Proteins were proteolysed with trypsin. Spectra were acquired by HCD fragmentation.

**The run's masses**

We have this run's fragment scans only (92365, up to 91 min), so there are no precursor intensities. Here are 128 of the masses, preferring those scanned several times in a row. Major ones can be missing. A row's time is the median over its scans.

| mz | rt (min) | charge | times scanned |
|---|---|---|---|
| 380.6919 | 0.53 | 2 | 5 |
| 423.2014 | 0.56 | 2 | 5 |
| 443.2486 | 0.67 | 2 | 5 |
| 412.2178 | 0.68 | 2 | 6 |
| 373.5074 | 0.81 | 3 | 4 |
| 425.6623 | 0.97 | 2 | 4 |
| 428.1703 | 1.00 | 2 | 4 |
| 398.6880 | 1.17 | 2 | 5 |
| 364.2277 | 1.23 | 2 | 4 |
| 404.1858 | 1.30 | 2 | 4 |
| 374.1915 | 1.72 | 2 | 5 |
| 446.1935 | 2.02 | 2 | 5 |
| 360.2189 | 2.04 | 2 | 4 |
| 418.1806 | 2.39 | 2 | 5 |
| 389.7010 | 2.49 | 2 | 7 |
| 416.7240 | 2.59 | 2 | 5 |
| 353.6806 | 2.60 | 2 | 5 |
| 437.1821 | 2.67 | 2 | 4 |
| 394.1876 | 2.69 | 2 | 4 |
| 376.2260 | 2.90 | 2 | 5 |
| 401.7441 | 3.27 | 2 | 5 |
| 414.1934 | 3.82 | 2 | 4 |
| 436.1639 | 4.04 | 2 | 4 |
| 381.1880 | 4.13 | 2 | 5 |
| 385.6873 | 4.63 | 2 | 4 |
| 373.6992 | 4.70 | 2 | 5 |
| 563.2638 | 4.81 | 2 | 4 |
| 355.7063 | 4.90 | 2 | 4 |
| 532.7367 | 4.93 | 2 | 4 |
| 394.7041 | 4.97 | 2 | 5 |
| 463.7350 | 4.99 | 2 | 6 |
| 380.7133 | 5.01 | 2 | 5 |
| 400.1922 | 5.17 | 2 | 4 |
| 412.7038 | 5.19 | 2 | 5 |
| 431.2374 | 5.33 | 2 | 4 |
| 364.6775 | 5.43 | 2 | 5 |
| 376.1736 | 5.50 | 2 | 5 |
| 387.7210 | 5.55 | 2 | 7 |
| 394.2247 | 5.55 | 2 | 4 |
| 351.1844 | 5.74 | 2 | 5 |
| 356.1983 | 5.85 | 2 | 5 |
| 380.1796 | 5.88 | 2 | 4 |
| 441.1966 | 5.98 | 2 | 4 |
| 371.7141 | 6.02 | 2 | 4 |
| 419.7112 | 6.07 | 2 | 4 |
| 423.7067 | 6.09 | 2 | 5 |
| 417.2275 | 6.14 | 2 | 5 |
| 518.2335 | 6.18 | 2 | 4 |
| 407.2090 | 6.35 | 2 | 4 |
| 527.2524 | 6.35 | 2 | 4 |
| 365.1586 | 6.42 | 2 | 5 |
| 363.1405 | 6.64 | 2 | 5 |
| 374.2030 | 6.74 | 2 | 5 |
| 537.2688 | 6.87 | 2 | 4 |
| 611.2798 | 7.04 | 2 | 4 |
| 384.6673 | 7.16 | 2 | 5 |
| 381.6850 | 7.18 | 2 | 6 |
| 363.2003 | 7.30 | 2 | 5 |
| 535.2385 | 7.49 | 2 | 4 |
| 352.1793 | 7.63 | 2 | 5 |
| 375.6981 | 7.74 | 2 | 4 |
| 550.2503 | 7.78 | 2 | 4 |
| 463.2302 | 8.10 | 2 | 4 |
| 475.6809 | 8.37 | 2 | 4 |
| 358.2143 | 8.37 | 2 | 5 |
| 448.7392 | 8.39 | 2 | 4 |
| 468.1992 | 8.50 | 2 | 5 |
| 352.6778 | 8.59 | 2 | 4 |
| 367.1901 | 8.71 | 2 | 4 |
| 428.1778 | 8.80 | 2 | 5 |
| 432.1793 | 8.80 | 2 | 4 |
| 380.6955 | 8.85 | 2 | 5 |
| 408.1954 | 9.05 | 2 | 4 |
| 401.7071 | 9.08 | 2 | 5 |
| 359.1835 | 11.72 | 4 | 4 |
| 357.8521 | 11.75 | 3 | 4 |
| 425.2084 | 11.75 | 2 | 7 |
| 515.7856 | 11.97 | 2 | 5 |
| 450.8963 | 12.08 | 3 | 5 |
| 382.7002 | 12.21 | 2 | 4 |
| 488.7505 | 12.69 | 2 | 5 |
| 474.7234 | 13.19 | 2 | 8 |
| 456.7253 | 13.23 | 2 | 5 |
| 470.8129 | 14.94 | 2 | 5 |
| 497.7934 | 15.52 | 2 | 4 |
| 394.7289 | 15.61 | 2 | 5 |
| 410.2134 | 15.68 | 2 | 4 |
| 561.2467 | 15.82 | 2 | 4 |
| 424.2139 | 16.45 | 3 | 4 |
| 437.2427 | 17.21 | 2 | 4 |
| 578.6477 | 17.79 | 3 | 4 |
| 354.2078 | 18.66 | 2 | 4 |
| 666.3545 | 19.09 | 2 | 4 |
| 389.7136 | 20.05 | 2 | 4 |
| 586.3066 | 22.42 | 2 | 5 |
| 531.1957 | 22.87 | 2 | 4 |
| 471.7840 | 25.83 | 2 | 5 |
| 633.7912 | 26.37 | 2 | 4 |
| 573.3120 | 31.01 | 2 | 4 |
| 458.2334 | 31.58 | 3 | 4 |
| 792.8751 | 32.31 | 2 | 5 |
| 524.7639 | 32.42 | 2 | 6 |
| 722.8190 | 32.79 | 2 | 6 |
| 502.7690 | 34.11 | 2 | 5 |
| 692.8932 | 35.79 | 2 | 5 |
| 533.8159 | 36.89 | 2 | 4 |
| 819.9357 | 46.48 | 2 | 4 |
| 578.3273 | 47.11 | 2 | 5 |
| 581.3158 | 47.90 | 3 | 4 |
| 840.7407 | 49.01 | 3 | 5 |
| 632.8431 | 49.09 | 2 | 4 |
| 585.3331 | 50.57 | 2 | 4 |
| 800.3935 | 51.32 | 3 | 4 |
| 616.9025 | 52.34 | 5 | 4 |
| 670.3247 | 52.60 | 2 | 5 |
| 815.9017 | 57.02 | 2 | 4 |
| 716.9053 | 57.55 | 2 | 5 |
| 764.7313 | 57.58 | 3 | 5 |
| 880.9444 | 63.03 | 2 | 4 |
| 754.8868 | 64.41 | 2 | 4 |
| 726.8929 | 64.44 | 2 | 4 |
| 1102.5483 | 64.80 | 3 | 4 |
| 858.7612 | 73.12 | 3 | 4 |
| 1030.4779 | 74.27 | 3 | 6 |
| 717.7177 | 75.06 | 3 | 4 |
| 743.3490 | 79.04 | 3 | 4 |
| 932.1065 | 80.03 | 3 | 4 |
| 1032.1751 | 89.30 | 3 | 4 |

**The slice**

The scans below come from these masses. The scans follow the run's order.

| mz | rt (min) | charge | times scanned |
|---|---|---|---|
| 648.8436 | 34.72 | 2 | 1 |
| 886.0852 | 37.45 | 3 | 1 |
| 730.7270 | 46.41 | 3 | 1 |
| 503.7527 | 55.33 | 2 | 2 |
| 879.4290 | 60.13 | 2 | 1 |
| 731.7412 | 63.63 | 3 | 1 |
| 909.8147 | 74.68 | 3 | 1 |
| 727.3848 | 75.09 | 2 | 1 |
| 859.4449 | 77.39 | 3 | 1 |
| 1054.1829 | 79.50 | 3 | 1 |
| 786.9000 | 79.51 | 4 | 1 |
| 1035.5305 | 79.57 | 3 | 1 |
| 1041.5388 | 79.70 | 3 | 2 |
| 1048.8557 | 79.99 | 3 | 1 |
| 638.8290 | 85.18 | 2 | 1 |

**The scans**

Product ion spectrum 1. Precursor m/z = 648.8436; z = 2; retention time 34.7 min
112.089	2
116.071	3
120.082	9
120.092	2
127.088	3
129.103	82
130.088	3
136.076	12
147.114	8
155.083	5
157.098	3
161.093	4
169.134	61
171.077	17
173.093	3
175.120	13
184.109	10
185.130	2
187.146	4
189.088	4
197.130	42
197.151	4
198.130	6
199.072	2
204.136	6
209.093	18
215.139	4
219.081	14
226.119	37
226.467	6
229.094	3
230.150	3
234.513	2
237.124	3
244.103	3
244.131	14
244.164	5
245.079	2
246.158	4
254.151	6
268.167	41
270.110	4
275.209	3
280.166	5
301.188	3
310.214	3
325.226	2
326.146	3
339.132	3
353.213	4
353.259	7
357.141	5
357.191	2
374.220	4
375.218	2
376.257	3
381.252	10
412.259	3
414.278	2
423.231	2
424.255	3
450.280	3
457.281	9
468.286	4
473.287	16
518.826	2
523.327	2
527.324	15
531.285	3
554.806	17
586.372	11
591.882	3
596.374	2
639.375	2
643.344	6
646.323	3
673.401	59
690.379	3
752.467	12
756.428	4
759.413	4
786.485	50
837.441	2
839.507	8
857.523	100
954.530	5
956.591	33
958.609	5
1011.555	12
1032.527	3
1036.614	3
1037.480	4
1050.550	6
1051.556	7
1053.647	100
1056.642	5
Leading candidate: STPGDSPLQLGPK
Est. probability: 90%
Marked peaks: 147.114 y1, 244.164 y2, 301.188 y3, 414.278 y4, 752.467 y7, 839.507 y8, 954.530 y9, 1011.555 y10, 554.806 y11++, 189.088 b2, 129.103 y1-H2O, 130.088 y1-NH3, 171.077 b2-H2O, 161.093 a2
Probable second peptide in the scan: DKPVALSIVQAR/2 at m/z 648.88, with 175.120 y1, 244.131 b2, 246.158 y2, 374.220 y3, 473.287 y4, 586.372 y5, 673.401 y6, 786.485 y7, 857.523 y8, 956.591 y9, 1053.647 y10

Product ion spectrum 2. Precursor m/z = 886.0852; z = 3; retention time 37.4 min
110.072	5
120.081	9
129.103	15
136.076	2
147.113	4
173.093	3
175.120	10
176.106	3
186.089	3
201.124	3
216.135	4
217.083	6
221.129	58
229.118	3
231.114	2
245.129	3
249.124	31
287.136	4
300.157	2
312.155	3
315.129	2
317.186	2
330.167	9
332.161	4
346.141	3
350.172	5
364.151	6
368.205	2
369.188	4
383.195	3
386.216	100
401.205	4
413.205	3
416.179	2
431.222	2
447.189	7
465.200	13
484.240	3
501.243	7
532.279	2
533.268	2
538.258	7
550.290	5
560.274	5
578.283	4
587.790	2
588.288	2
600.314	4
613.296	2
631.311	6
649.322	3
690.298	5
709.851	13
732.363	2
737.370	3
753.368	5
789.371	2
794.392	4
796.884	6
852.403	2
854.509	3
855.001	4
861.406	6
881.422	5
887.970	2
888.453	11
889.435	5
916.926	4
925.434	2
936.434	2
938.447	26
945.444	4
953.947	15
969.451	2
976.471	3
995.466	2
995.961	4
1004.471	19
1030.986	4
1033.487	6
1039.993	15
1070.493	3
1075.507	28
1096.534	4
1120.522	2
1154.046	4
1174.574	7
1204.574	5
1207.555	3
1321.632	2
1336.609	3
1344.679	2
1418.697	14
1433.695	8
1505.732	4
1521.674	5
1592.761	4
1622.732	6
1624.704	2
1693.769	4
Leading candidate: TFTDLATGQESSPFVHGSGHVDPNR
Est. probability: 99%
Marked peaks: 175.120 y1, 386.216 y3, 501.243 y4, 600.314 y5, 737.370 y6, 369.188 y6++, 794.392 y7, 881.422 y8, 938.447 y9, 1075.507 y10, 538.258 y10++, 1174.574 y11, 587.790 y11++, 1321.632 y12, 1418.697 y13, 709.851 y13++, 1505.732 y14, 753.368 y14++, 1592.761 y15, 796.884 y15++, 861.406 y16++, 925.434 y17++, 953.947 y18++, 1004.471 y19++, 1039.993 y20++, 1096.534 y21++, 1154.046 y22++, 1204.574 y23++, 249.124 b2, 350.172 b3, 465.200 b4, 578.283 b5, 649.322 b6, 368.205 y3-H2O, 852.403 y16-H2O++, 916.926 y17-NH3++, 995.466 y19-H2O++, 995.961 y19-NH3++, 1030.986 y20-H2O++, 231.114 b2-H2O, 332.161 b3-H2O, 447.189 b4-H2O, 560.274 b5-H2O, 631.311 b6-H2O, 732.363 b7-H2O, 221.129 a2, 550.290 a5, 173.093 AT internal, 186.089 GQ internal, 201.124 DL-CO internal, 217.083 TD internal, 229.118 DL internal, 245.129 PF internal, 287.136 TGQ internal, 300.157 DLA internal, 312.155 VDP internal, 315.129 GQE internal, 330.167 TDL internal, 346.141 FTD-H2O internal, 364.151 FTD internal, 401.205 TDLA internal, 416.179 TGQE internal, 110.072 imm H, 120.081 imm F, 588.288 y11++ 13C

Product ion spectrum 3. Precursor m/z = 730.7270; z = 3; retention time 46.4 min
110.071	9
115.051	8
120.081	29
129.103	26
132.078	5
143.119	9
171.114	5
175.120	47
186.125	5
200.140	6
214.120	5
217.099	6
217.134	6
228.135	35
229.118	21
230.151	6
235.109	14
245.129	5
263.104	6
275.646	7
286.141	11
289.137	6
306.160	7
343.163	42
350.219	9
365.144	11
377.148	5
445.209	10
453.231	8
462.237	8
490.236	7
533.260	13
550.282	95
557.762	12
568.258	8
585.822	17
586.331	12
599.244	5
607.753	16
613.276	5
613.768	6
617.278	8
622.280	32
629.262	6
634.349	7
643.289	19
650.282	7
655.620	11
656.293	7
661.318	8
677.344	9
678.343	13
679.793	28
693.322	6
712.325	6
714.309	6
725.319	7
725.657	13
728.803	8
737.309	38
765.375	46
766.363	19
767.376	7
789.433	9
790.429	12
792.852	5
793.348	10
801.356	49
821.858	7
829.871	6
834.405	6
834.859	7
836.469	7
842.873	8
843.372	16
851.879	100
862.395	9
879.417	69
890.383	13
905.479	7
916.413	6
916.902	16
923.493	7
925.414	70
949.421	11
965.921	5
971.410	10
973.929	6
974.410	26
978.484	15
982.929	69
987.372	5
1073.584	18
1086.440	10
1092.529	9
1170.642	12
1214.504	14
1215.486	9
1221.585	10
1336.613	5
Leading candidate: LVHVSTAGASPPPSVLAAMTQR
Est. probability: 90%
Marked peaks: 175.120 y1, 677.344 y6, 790.429 y7, 1073.584 y10, 1170.642 y11, 585.822 y11++, 634.349 y12++, 350.219 b3, 836.469 b9, 923.493 b10, 110.071 imm H

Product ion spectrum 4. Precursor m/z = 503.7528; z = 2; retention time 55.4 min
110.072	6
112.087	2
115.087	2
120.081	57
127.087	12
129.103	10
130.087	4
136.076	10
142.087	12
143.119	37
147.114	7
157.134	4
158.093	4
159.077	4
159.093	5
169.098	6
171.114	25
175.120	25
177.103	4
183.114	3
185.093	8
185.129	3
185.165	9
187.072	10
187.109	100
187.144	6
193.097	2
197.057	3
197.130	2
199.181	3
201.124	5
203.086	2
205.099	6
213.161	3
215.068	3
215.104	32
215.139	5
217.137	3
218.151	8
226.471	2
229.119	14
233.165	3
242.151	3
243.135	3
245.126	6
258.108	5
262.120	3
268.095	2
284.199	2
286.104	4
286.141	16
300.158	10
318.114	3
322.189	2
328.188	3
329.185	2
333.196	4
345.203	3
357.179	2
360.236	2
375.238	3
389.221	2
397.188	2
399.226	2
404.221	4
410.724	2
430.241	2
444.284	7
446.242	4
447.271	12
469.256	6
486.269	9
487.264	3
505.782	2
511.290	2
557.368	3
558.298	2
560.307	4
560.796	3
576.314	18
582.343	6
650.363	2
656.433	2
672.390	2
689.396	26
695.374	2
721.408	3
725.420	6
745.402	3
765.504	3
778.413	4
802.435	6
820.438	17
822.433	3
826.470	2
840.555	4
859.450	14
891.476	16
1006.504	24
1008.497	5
Leading candidate: DAMLESGKR
Est. probability: 99%
Marked peaks: 175.120 y1, 360.236 y3, 447.271 y4, 576.314 y5, 689.396 y6, 345.203 y6++, 820.438 y7, 410.724 y7++, 891.476 y8, 446.242 y8++, 187.072 b2, 318.114 b3, 158.093 y1-NH3, 430.241 y4-NH3, 558.298 y5-H2O, 802.435 y7-H2O, 159.077 a2, 1006.504 prec, 112.087 imm R-NH3

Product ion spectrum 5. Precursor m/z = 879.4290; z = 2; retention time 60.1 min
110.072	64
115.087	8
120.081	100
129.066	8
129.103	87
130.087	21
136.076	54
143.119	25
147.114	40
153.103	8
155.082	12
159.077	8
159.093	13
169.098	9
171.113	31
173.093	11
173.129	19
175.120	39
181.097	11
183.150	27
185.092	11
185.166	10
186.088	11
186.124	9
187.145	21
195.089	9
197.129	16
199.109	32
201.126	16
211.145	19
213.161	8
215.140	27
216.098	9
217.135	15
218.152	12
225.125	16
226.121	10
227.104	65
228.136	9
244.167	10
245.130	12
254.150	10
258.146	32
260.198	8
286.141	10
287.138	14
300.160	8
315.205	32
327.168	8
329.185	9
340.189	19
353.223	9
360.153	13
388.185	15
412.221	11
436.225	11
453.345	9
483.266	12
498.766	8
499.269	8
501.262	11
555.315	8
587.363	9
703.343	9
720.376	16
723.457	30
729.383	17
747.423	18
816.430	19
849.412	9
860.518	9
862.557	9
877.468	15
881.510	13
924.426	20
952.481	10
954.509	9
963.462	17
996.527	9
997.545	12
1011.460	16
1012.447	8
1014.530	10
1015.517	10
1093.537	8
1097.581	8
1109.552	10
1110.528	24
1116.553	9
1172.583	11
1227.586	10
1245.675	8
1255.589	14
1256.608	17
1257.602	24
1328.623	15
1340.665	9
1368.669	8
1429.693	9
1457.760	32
Leading candidate: SGLATAFFNEGNLSMAK
Est. probability: 99%
Marked peaks: 147.114 y1, 218.152 y2, 436.225 y4, 720.376 y7, 849.412 y8, 963.462 y9, 1110.528 y10, 1257.602 y11, 1328.623 y12, 1429.693 y13, 258.146 b3, 329.185 b4, 501.262 b6, 129.103 y1-H2O, 130.087 y1-NH3, 201.126 y2-NH3, 703.343 y7-NH3, 412.221 b5-H2O, 483.266 b6-H2O, 120.081 imm F

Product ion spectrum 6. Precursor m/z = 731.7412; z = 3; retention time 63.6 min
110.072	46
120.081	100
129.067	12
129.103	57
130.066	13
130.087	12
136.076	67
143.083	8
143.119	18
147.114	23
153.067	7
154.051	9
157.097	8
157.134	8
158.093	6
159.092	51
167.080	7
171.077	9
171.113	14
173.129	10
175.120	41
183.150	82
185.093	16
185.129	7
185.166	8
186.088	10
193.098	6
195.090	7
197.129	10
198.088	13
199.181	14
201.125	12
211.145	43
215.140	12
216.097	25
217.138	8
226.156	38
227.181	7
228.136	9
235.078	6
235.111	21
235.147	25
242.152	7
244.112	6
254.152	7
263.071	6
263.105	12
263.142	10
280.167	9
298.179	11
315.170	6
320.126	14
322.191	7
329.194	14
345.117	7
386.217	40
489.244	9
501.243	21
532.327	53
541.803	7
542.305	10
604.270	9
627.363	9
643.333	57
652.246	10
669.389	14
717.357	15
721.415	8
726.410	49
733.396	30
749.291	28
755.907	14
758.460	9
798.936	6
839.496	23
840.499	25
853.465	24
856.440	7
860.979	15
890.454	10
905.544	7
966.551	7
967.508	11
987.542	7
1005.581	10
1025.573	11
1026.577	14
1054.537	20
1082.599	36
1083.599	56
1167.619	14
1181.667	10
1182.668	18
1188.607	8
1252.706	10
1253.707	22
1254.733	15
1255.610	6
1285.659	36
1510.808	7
Leading candidate: YVPLPLPKPPAGFVLDEQGR
Est. probability: 90%
Marked peaks: 175.120 y1, 489.244 y4, 604.270 y5, 717.357 y6, 1188.607 y11, 1285.659 y12, 643.333 y12++, 1510.808 y14, 755.907 y14++, 860.979 y16++, 263.142 b2, 158.093 y1-NH3, 235.147 a2, 120.081 imm F, 136.076 imm Y

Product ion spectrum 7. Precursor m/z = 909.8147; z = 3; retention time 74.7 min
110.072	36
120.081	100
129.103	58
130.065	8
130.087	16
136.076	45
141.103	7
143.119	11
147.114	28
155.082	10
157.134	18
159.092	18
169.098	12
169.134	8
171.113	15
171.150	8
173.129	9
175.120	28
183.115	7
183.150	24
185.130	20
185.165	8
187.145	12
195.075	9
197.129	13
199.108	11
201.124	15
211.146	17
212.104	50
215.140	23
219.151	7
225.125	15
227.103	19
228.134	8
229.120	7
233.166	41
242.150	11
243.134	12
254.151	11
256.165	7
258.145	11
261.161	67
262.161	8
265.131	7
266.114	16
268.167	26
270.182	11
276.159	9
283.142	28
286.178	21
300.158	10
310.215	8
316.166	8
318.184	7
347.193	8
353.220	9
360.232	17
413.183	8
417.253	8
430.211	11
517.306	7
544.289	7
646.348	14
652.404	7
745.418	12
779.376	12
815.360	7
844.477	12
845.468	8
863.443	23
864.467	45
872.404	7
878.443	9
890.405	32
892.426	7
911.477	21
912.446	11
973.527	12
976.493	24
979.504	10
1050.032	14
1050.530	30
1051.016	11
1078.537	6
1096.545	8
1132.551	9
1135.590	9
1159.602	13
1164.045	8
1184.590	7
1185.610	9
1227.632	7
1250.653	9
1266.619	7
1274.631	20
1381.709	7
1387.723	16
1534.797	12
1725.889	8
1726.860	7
Leading candidate: IFVVGIFPEPSGEKFENYLTLAEK
Est. probability: 90%
Marked peaks: 147.114 y1, 276.159 y2, 347.193 y3, 1227.632 y10, 1725.889 y15, 863.443 y15++, 976.493 y17++, 1050.032 y18++, 1184.590 y21++, 261.161 b2, 360.232 b3, 129.103 y1-H2O, 130.087 y1-NH3, 258.145 y2-H2O, 233.166 a2, 256.165 VVG internal, 268.167 TLA-H2O internal, 270.182 VGI internal, 286.178 TLA internal, 318.184 GIF internal, 417.253 VGIF internal, 120.081 imm F, 136.076 imm Y, 1050.530 y18++ 13C

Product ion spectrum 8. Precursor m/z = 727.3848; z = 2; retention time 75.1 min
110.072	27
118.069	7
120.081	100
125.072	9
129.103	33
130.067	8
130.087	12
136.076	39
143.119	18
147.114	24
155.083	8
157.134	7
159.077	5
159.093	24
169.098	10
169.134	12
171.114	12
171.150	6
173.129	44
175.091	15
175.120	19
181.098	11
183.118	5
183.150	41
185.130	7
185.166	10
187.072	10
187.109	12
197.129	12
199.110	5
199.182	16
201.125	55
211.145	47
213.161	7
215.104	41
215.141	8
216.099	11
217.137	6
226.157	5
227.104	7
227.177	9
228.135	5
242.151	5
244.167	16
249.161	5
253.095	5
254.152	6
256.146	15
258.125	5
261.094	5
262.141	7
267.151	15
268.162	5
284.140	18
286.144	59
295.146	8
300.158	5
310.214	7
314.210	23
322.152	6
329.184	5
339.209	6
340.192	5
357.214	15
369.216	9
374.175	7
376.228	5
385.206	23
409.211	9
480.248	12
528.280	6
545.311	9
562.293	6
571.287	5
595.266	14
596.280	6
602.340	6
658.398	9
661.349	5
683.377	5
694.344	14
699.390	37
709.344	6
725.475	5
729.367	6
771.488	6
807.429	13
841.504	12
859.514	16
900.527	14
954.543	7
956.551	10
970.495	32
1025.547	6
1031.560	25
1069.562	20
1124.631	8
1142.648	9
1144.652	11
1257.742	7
Leading candidate: VDAVVYLVDAFDK
Est. probability: 99%
Marked peaks: 147.114 y1, 262.141 y2, 409.211 y3, 480.248 y4, 694.344 y6, 807.429 y7, 970.495 y8, 1069.562 y9, 215.104 b2, 286.144 b3, 385.206 b4, 129.103 y1-H2O, 130.087 y1-NH3, 187.109 a2, 357.214 a4, 376.228 VYL internal, 120.081 imm F, 136.076 imm Y

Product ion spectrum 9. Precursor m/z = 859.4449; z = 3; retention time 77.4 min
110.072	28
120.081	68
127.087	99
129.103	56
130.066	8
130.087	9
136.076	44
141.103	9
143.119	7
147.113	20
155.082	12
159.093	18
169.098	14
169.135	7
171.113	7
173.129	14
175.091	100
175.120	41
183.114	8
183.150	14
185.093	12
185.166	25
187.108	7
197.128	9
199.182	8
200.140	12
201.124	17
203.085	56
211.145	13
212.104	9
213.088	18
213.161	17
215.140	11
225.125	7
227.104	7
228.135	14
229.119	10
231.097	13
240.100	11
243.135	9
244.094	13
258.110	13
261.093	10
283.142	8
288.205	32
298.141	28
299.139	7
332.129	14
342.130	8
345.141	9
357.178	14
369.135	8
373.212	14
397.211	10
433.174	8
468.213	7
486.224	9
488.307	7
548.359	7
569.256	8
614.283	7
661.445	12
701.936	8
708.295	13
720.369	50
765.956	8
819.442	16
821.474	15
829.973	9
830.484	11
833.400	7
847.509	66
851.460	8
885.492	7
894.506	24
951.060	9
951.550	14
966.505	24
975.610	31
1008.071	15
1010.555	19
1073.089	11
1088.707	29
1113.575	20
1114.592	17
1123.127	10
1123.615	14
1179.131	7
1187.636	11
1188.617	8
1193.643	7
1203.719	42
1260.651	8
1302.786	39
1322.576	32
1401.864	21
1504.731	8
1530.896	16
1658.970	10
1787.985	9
Leading candidate: AMETENLEQEVVDLKGELFLLR
Est. probability: 99%
Marked peaks: 175.120 y1, 288.205 y2, 548.359 y4, 661.445 y5, 847.509 y7, 975.610 y8, 488.307 y8++, 1203.719 y10, 1302.786 y11, 1401.864 y12, 1530.896 y13, 765.956 y13++, 1658.970 y14, 829.973 y14++, 1787.985 y15, 894.506 y15++, 951.060 y16++, 1008.071 y17++, 1123.127 y19++, 1187.636 y20++, 203.085 b2, 332.129 b3, 433.174 b4, 830.484 y7-NH3, 821.474 y14-NH3++, 885.492 y15-H2O++, 1114.592 y19-NH3++, 1179.131 y20-NH3++, 175.091 a2, 200.140 NL-CO internal, 201.124 EV-CO internal, 215.140 LE-CO internal, 225.125 LE-H2O internal, 228.135 NL internal, 229.119 EV internal, 240.100 EQ-H2O internal, 243.135 LE internal, 244.094 EN internal, 258.110 EQ internal, 261.093 ME internal, 345.141 TEN internal, 357.178 ENL internal, 486.224 ENLE internal, 120.081 imm F
Probable second peptide in the scan: IVEDFFFVPGYDIR/2 at m/z 858.93, with 213.161 b2, 720.369 y6, 819.442 y7, 966.505 y8, 1113.575 y9, 1260.651 y10, 1504.731 y12

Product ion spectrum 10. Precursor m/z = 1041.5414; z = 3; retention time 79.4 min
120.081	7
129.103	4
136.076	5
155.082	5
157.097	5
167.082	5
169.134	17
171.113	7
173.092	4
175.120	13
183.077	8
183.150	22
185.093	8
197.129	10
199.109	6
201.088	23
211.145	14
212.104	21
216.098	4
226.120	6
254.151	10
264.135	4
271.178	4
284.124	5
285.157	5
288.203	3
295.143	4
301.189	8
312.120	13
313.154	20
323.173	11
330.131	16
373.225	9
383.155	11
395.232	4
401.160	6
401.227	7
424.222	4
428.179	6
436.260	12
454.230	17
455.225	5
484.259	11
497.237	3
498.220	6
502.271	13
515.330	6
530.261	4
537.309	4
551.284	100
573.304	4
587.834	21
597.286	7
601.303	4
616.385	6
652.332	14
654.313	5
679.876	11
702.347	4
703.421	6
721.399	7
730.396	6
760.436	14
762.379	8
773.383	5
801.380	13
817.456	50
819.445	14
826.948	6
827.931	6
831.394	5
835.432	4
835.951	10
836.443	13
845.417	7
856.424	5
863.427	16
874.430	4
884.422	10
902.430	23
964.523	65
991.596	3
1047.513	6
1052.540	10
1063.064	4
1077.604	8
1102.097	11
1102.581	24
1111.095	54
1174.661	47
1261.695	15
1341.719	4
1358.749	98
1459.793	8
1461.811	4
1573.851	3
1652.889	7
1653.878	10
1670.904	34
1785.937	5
Leading candidate: EAEAPVGFTPPQLDPNTPSPIFGGSTGGLLR
Est. probability: 90%
Marked peaks: 175.120 y1, 288.203 y2, 515.330 y5, 616.385 y6, 703.421 y7, 760.436 y8, 817.456 y9, 964.523 y10, 1077.604 y11, 1174.661 y12, 587.834 y12++, 1261.695 y13, 1358.749 y14, 679.876 y14++, 1459.793 y15, 730.396 y15++, 1573.851 y16, 1670.904 y17, 835.951 y17++, 1785.937 y18, 1111.095 y22++, 201.088 b2, 330.131 b3, 498.220 b5, 597.286 b6, 654.313 b7, 801.380 b8, 902.430 b9, 271.178 y2-NH3, 1341.719 y14-NH3, 721.399 y15-H2O++, 1652.889 y17-H2O, 1653.878 y17-NH3, 826.948 y17-H2O++, 1102.097 y22-H2O++, 1102.581 y22-NH3++, 183.077 b2-H2O, 312.120 b3-H2O, 383.155 b4-H2O, 884.422 b9-H2O, 173.092 a2, 773.383 a8, 874.430 a9, 129.103 VG-CO internal, 157.097 VG internal, 167.082 PS-H2O internal, 169.134 PV-CO internal, 171.113 GL internal, 183.150 PI-CO internal, 185.093 PS internal, 197.129 PV internal, 199.109 TP internal, 211.145 PI internal, 212.104 PN internal, 216.098 NT internal, 226.120 PQ internal, 254.151 PVG internal, 295.143 PNT-H2O internal, 313.154 PNT internal, 323.173 PPQ internal, 395.232 PSPI internal, 424.222 TPPQ internal, 428.179 DPNT internal, 436.260 PPQL internal, 454.230 PQLD internal, 497.237 PNTPS internal, 502.271 PVGFT internal, 551.284 PPQLD internal, 120.081 imm F

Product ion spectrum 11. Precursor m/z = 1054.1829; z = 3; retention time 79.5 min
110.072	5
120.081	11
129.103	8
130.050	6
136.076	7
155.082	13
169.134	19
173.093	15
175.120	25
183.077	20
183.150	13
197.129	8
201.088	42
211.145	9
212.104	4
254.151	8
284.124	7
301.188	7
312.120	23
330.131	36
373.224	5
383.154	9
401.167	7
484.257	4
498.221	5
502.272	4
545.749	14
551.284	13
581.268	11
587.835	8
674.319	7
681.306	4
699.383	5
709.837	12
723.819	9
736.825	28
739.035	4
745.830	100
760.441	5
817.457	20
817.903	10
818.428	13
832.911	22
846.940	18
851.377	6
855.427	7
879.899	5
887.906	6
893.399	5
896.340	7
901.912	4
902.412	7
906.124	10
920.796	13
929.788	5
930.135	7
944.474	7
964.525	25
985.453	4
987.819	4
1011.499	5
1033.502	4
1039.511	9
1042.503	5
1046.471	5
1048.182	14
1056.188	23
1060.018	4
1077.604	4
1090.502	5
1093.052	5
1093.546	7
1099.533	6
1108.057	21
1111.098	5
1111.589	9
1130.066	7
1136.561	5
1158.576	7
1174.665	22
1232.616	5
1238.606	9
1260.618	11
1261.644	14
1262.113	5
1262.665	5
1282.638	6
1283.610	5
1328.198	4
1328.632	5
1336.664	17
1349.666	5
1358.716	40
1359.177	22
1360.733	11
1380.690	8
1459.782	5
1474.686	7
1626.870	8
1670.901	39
Compared with scan 10, this peptide measures about 37.92 Da heavier. Recurring here: scan 10's y8, y9, y10, y11, y12, y12++, y15 and y17. Shifted by that mass, divided by the ion's charge: scan 10's y22++ to 1130.066.
Leading candidate: EAEAPVGFTPPQLDPNTPSPIFGGSTGGLLR + a potassium ion in place of a proton (+37.956 Da) (site open)
Est. probability: 90%
Marked peaks: 175.120 y1, 760.441 y8, 817.457 y9, 964.525 y10, 1077.604 y11, 1174.665 y12, 587.835 y12++, 1459.782 y15, 1670.901 y17, 1130.066 y22++, 1282.638 y25++, 1380.690 y27++, 944.474 y28+++, 201.088 b2, 330.131 b3, 401.167 b4, 498.221 b5, 183.077 b2-H2O, 312.120 b3-H2O, 383.154 b4-H2O, 173.093 a2, 1048.182 prec-H2O+++, 254.151 PVG internal, 502.272 PVGFT internal, 120.081 imm F

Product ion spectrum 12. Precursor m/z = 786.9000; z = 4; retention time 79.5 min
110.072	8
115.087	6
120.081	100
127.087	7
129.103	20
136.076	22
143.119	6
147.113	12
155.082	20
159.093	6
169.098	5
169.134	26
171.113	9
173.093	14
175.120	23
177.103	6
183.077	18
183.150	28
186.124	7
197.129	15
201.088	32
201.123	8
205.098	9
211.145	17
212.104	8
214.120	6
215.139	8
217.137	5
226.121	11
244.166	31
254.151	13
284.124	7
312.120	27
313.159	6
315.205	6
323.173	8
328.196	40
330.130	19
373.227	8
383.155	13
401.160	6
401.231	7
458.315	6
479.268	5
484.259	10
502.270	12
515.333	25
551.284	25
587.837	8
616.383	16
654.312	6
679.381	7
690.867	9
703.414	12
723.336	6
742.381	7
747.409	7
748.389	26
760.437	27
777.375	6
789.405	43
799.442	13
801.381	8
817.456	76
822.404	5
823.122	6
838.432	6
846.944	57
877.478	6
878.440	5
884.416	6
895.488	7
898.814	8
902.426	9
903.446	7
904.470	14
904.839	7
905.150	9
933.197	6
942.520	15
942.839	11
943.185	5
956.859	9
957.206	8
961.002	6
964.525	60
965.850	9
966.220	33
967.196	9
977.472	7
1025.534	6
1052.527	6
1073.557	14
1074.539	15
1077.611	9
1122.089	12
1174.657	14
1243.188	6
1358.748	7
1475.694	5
Compared with scan 10, this peptide measures about 21.97 Da heavier. The peaks in common include that scan's y7, y8, y9, y10, y11, y12, y12++ and y14. Moved by the same mass, divided by the ion's charge: that scan's y22++ to 1122.089.
Leading candidate: EAEAPVGFTPPQLDPNTPSPIFGGSTGGLLR + a sodium ion in place of a proton (+21.982 Da) (site open)
Est. probability: 90%
Marked peaks: 175.120 y1, 458.315 y4, 515.333 y5, 616.383 y6, 703.414 y7, 760.437 y8, 817.456 y9, 964.525 y10, 1077.611 y11, 1174.657 y12, 587.837 y12++, 1358.748 y14, 961.002 y19++, 1073.557 y21++, 1122.089 y22++, 201.088 b2, 330.130 b3, 654.312 b7, 801.381 b8, 902.426 b9, 799.442 y9-H2O, 183.077 b2-H2O, 312.120 b3-H2O, 383.155 b4-H2O, 884.416 b9-H2O, 173.093 a2, 143.119 GL-CO internal, 169.098 AP internal, 169.134 PV-CO internal, 171.113 GL internal, 177.103 GF-CO internal, 183.150 PI-CO internal, 197.129 PV internal, 205.098 GF internal, 211.145 PI internal, 212.104 PN internal, 226.121 PQ internal, 254.151 PVG internal, 323.173 PPQ internal, 502.270 PVGFT internal, 120.081 imm F

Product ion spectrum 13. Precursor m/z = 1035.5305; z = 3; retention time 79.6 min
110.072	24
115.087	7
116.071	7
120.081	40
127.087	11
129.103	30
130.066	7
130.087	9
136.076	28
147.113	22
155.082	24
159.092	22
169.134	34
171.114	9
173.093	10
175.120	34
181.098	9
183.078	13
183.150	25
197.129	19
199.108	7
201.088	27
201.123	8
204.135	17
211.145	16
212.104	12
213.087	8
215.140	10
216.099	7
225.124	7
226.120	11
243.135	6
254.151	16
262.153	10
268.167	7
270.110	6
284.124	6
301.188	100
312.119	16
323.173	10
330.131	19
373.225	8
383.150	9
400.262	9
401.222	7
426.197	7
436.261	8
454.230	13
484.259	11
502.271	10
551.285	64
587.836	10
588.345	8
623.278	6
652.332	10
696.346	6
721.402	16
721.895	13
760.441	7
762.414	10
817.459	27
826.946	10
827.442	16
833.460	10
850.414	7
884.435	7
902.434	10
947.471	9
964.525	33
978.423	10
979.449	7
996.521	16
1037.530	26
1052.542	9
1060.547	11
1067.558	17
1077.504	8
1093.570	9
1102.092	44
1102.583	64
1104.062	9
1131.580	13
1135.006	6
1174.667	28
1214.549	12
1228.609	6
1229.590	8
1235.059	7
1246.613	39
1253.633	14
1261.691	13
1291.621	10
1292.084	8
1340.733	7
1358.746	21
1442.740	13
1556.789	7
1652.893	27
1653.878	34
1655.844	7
Leading candidate: EAEAPVGFTPPQLDPNT(-18.01)PSPIFGGSTGGLLR
Est. probability: 40%
Marked peaks: 175.120 y1, 760.441 y8, 817.459 y9, 964.525 y10, 1174.667 y12, 587.836 y12++, 1261.691 y13, 1358.746 y14, 721.402 y15++, 1652.893 y17, 826.946 y17++, 1102.092 y22++, 201.088 b2, 330.131 b3, 902.434 b9, 1340.733 y14-H2O, 996.521 y20-NH3++, 1093.570 y22-NH3++, 183.078 b2-H2O, 312.119 b3-H2O, 173.093 a2, 216.099 TGG internal, 254.151 PVG internal, 268.167 APV internal, 323.173 PPQ internal, 401.222 PVGF internal, 436.261 PPQL internal, 454.230 PQLD internal, 502.271 PVGFT internal, 551.285 PPQLD internal, 120.081 imm F, 827.442 y17++ 13C

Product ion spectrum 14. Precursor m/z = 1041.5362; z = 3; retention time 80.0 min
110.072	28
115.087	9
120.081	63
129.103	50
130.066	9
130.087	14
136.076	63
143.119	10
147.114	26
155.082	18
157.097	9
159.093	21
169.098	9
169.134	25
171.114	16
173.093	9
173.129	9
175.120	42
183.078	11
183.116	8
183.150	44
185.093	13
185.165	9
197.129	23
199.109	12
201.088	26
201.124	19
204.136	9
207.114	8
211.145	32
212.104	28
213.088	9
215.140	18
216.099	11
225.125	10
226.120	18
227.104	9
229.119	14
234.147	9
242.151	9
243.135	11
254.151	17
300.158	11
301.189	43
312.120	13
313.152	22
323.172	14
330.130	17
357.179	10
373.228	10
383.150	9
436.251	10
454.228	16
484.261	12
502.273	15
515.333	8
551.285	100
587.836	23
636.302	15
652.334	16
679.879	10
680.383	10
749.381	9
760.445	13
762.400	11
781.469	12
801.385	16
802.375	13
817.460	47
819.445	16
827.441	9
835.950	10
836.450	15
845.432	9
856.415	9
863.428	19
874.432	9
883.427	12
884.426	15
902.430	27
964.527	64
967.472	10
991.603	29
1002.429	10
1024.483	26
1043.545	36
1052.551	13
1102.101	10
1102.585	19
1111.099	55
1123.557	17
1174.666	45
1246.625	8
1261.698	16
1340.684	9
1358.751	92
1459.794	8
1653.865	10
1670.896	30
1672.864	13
Same precursor as scan 10. Shared peaks include scan 10's y12++, y13, y14, y14++, y15, y17, y17++ and y22++.
Leading candidate: EAEAPVGFTPPQLDPNTPSPIFGGSTGGLLR
Est. probability: 90%
Marked peaks: 175.120 y1, 515.333 y5, 817.460 y9, 964.527 y10, 1174.666 y12, 587.836 y12++, 1261.698 y13, 1358.751 y14, 679.879 y14++, 1459.794 y15, 1670.896 y17, 835.950 y17++, 1111.099 y22++, 201.088 b2, 330.130 b3, 801.385 b8, 902.430 b9, 1653.865 y17-NH3, 827.441 y17-NH3++, 1102.585 y22-NH3++, 183.078 b2-H2O, 312.120 b3-H2O, 636.302 b7-H2O, 884.426 b9-H2O, 173.093 a2, 874.432 a9, 216.099 TGG internal, 254.151 PVG internal, 313.152 PNT internal, 323.172 PPQ internal, 357.179 QLD internal, 551.285 PPQLD internal, 120.081 imm F, 680.383 y14++ 13C, 836.450 y17++ 13C

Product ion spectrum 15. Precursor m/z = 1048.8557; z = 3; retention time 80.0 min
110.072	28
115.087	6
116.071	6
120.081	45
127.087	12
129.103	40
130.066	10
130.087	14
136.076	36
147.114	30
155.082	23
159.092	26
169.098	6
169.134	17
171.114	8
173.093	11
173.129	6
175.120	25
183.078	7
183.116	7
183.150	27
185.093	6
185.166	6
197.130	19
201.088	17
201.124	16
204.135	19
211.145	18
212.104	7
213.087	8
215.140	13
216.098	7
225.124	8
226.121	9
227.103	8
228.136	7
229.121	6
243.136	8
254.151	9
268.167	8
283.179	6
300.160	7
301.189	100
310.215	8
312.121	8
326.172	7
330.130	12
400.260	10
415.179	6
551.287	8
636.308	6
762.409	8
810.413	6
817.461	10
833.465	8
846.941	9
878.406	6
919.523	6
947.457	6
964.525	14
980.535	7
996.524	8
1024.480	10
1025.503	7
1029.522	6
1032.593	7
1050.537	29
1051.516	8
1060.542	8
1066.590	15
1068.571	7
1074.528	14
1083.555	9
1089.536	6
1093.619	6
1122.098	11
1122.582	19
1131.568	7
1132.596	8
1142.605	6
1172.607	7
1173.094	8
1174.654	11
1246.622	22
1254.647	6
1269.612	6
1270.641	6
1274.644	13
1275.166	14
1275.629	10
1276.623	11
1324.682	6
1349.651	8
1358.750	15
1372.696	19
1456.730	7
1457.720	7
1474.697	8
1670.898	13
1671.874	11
Leading candidate: EAEAPVGFTPPQLDPNTPSPIFGGSTGGLLR with a sodium ion in place of a proton (+21.982 Da) (unlocalised)
Est. probability: 40%
Marked peaks: 175.120 y1, 817.461 y9, 964.525 y10, 1174.654 y12, 1358.750 y14, 1670.898 y17, 1122.098 y22++, 1172.607 y23++, 1274.644 y25++, 1372.696 y27++, 201.088 b2, 330.130 b3, 1474.697 b14, 183.078 b2-H2O, 312.121 b3-H2O, 636.308 b7-H2O, 173.093 a2, 120.081 imm F

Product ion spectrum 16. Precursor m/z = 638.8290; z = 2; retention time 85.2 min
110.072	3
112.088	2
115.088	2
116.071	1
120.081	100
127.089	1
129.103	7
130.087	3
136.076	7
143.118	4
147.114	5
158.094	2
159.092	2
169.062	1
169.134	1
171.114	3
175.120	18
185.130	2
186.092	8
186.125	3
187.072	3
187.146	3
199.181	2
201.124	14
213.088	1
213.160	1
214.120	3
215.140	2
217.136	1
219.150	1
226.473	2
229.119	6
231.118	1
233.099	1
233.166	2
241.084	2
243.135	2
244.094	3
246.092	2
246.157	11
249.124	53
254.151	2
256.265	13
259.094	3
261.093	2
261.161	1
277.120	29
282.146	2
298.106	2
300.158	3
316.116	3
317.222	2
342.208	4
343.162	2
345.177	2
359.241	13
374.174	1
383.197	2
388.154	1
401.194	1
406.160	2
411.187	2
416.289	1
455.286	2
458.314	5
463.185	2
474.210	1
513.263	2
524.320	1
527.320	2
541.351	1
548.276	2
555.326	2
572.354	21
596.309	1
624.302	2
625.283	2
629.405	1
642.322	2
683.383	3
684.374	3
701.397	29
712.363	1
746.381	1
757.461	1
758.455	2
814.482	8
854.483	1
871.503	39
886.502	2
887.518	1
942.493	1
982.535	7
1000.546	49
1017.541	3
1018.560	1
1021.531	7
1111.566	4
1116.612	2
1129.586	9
Leading candidate: FEEGLENVIAR
Est. probability: 99%
Marked peaks: 175.120 y1, 246.157 y2, 359.241 y3, 458.314 y4, 572.354 y5, 701.397 y6, 814.482 y7, 871.503 y8, 1000.546 y9, 1129.586 y10, 277.120 b2, 406.160 b3, 463.185 b4, 158.094 y1-NH3, 555.326 y5-NH3, 683.383 y6-H2O, 684.374 y6-NH3, 854.483 y8-NH3, 982.535 y9-H2O, 388.154 b3-H2O, 249.124 a2, 143.118 GL-CO internal, 169.062 EG-H2O internal, 171.114 GL internal, 185.130 IA internal, 186.125 NV-CO internal, 187.072 EG internal, 213.160 VI internal, 214.120 NV internal, 215.140 LE-CO internal, 241.084 EE-H2O internal, 243.135 LE internal, 244.094 EN internal, 259.094 EE internal, 282.146 EGL-H2O internal, 298.106 EEG-H2O internal, 300.158 EGL internal, 316.116 EEG internal, 343.162 ENV internal, 112.088 imm R-NH3, 120.081 imm F

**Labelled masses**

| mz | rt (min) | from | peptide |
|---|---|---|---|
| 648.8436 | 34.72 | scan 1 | STPGDSPLQLGPK |
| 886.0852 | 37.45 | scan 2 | TFTDLATGQESSPFVHGSGHVDPNR |
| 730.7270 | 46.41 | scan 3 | LVHVSTAGASPPPSVLAAMTQR |
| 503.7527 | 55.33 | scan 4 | DAMLESGKR |
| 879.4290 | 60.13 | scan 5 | SGLATAFFNEGNLSMAK |
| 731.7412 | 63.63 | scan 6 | YVPLPLPKPPAGFVLDEQGR |
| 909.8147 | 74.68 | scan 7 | IFVVGIFPEPSGEKFENYLTLAEK |
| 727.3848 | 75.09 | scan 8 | VDAVVYLVDAFDK |
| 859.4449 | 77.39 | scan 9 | AMETENLEQEVVDLKGELFLLR |
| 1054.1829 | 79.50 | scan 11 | EAEAPVGFTPPQLDPNTPSPIFGGSTGGLLR and a potassium ion in place of a proton (+37.956 Da), position not fixed by the fragments |
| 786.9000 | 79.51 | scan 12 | EAEAPVGFTPPQLDPNTPSPIFGGSTGGLLR with a sodium ion in place of a proton (+21.982 Da); the site is not settled |
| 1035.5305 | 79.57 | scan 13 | EAEAPVGFTPPQLDPNT(-18.01)PSPIFGGSTGGLLR (only a guess) |
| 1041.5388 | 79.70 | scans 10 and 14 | EAEAPVGFTPPQLDPNTPSPIFGGSTGGLLR |
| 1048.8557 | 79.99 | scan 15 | EAEAPVGFTPPQLDPNTPSPIFGGSTGGLLR, carrying a sodium ion in place of a proton (+21.982 Da) at an undetermined site (only a guess) |
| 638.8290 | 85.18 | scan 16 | FEEGLENVIAR |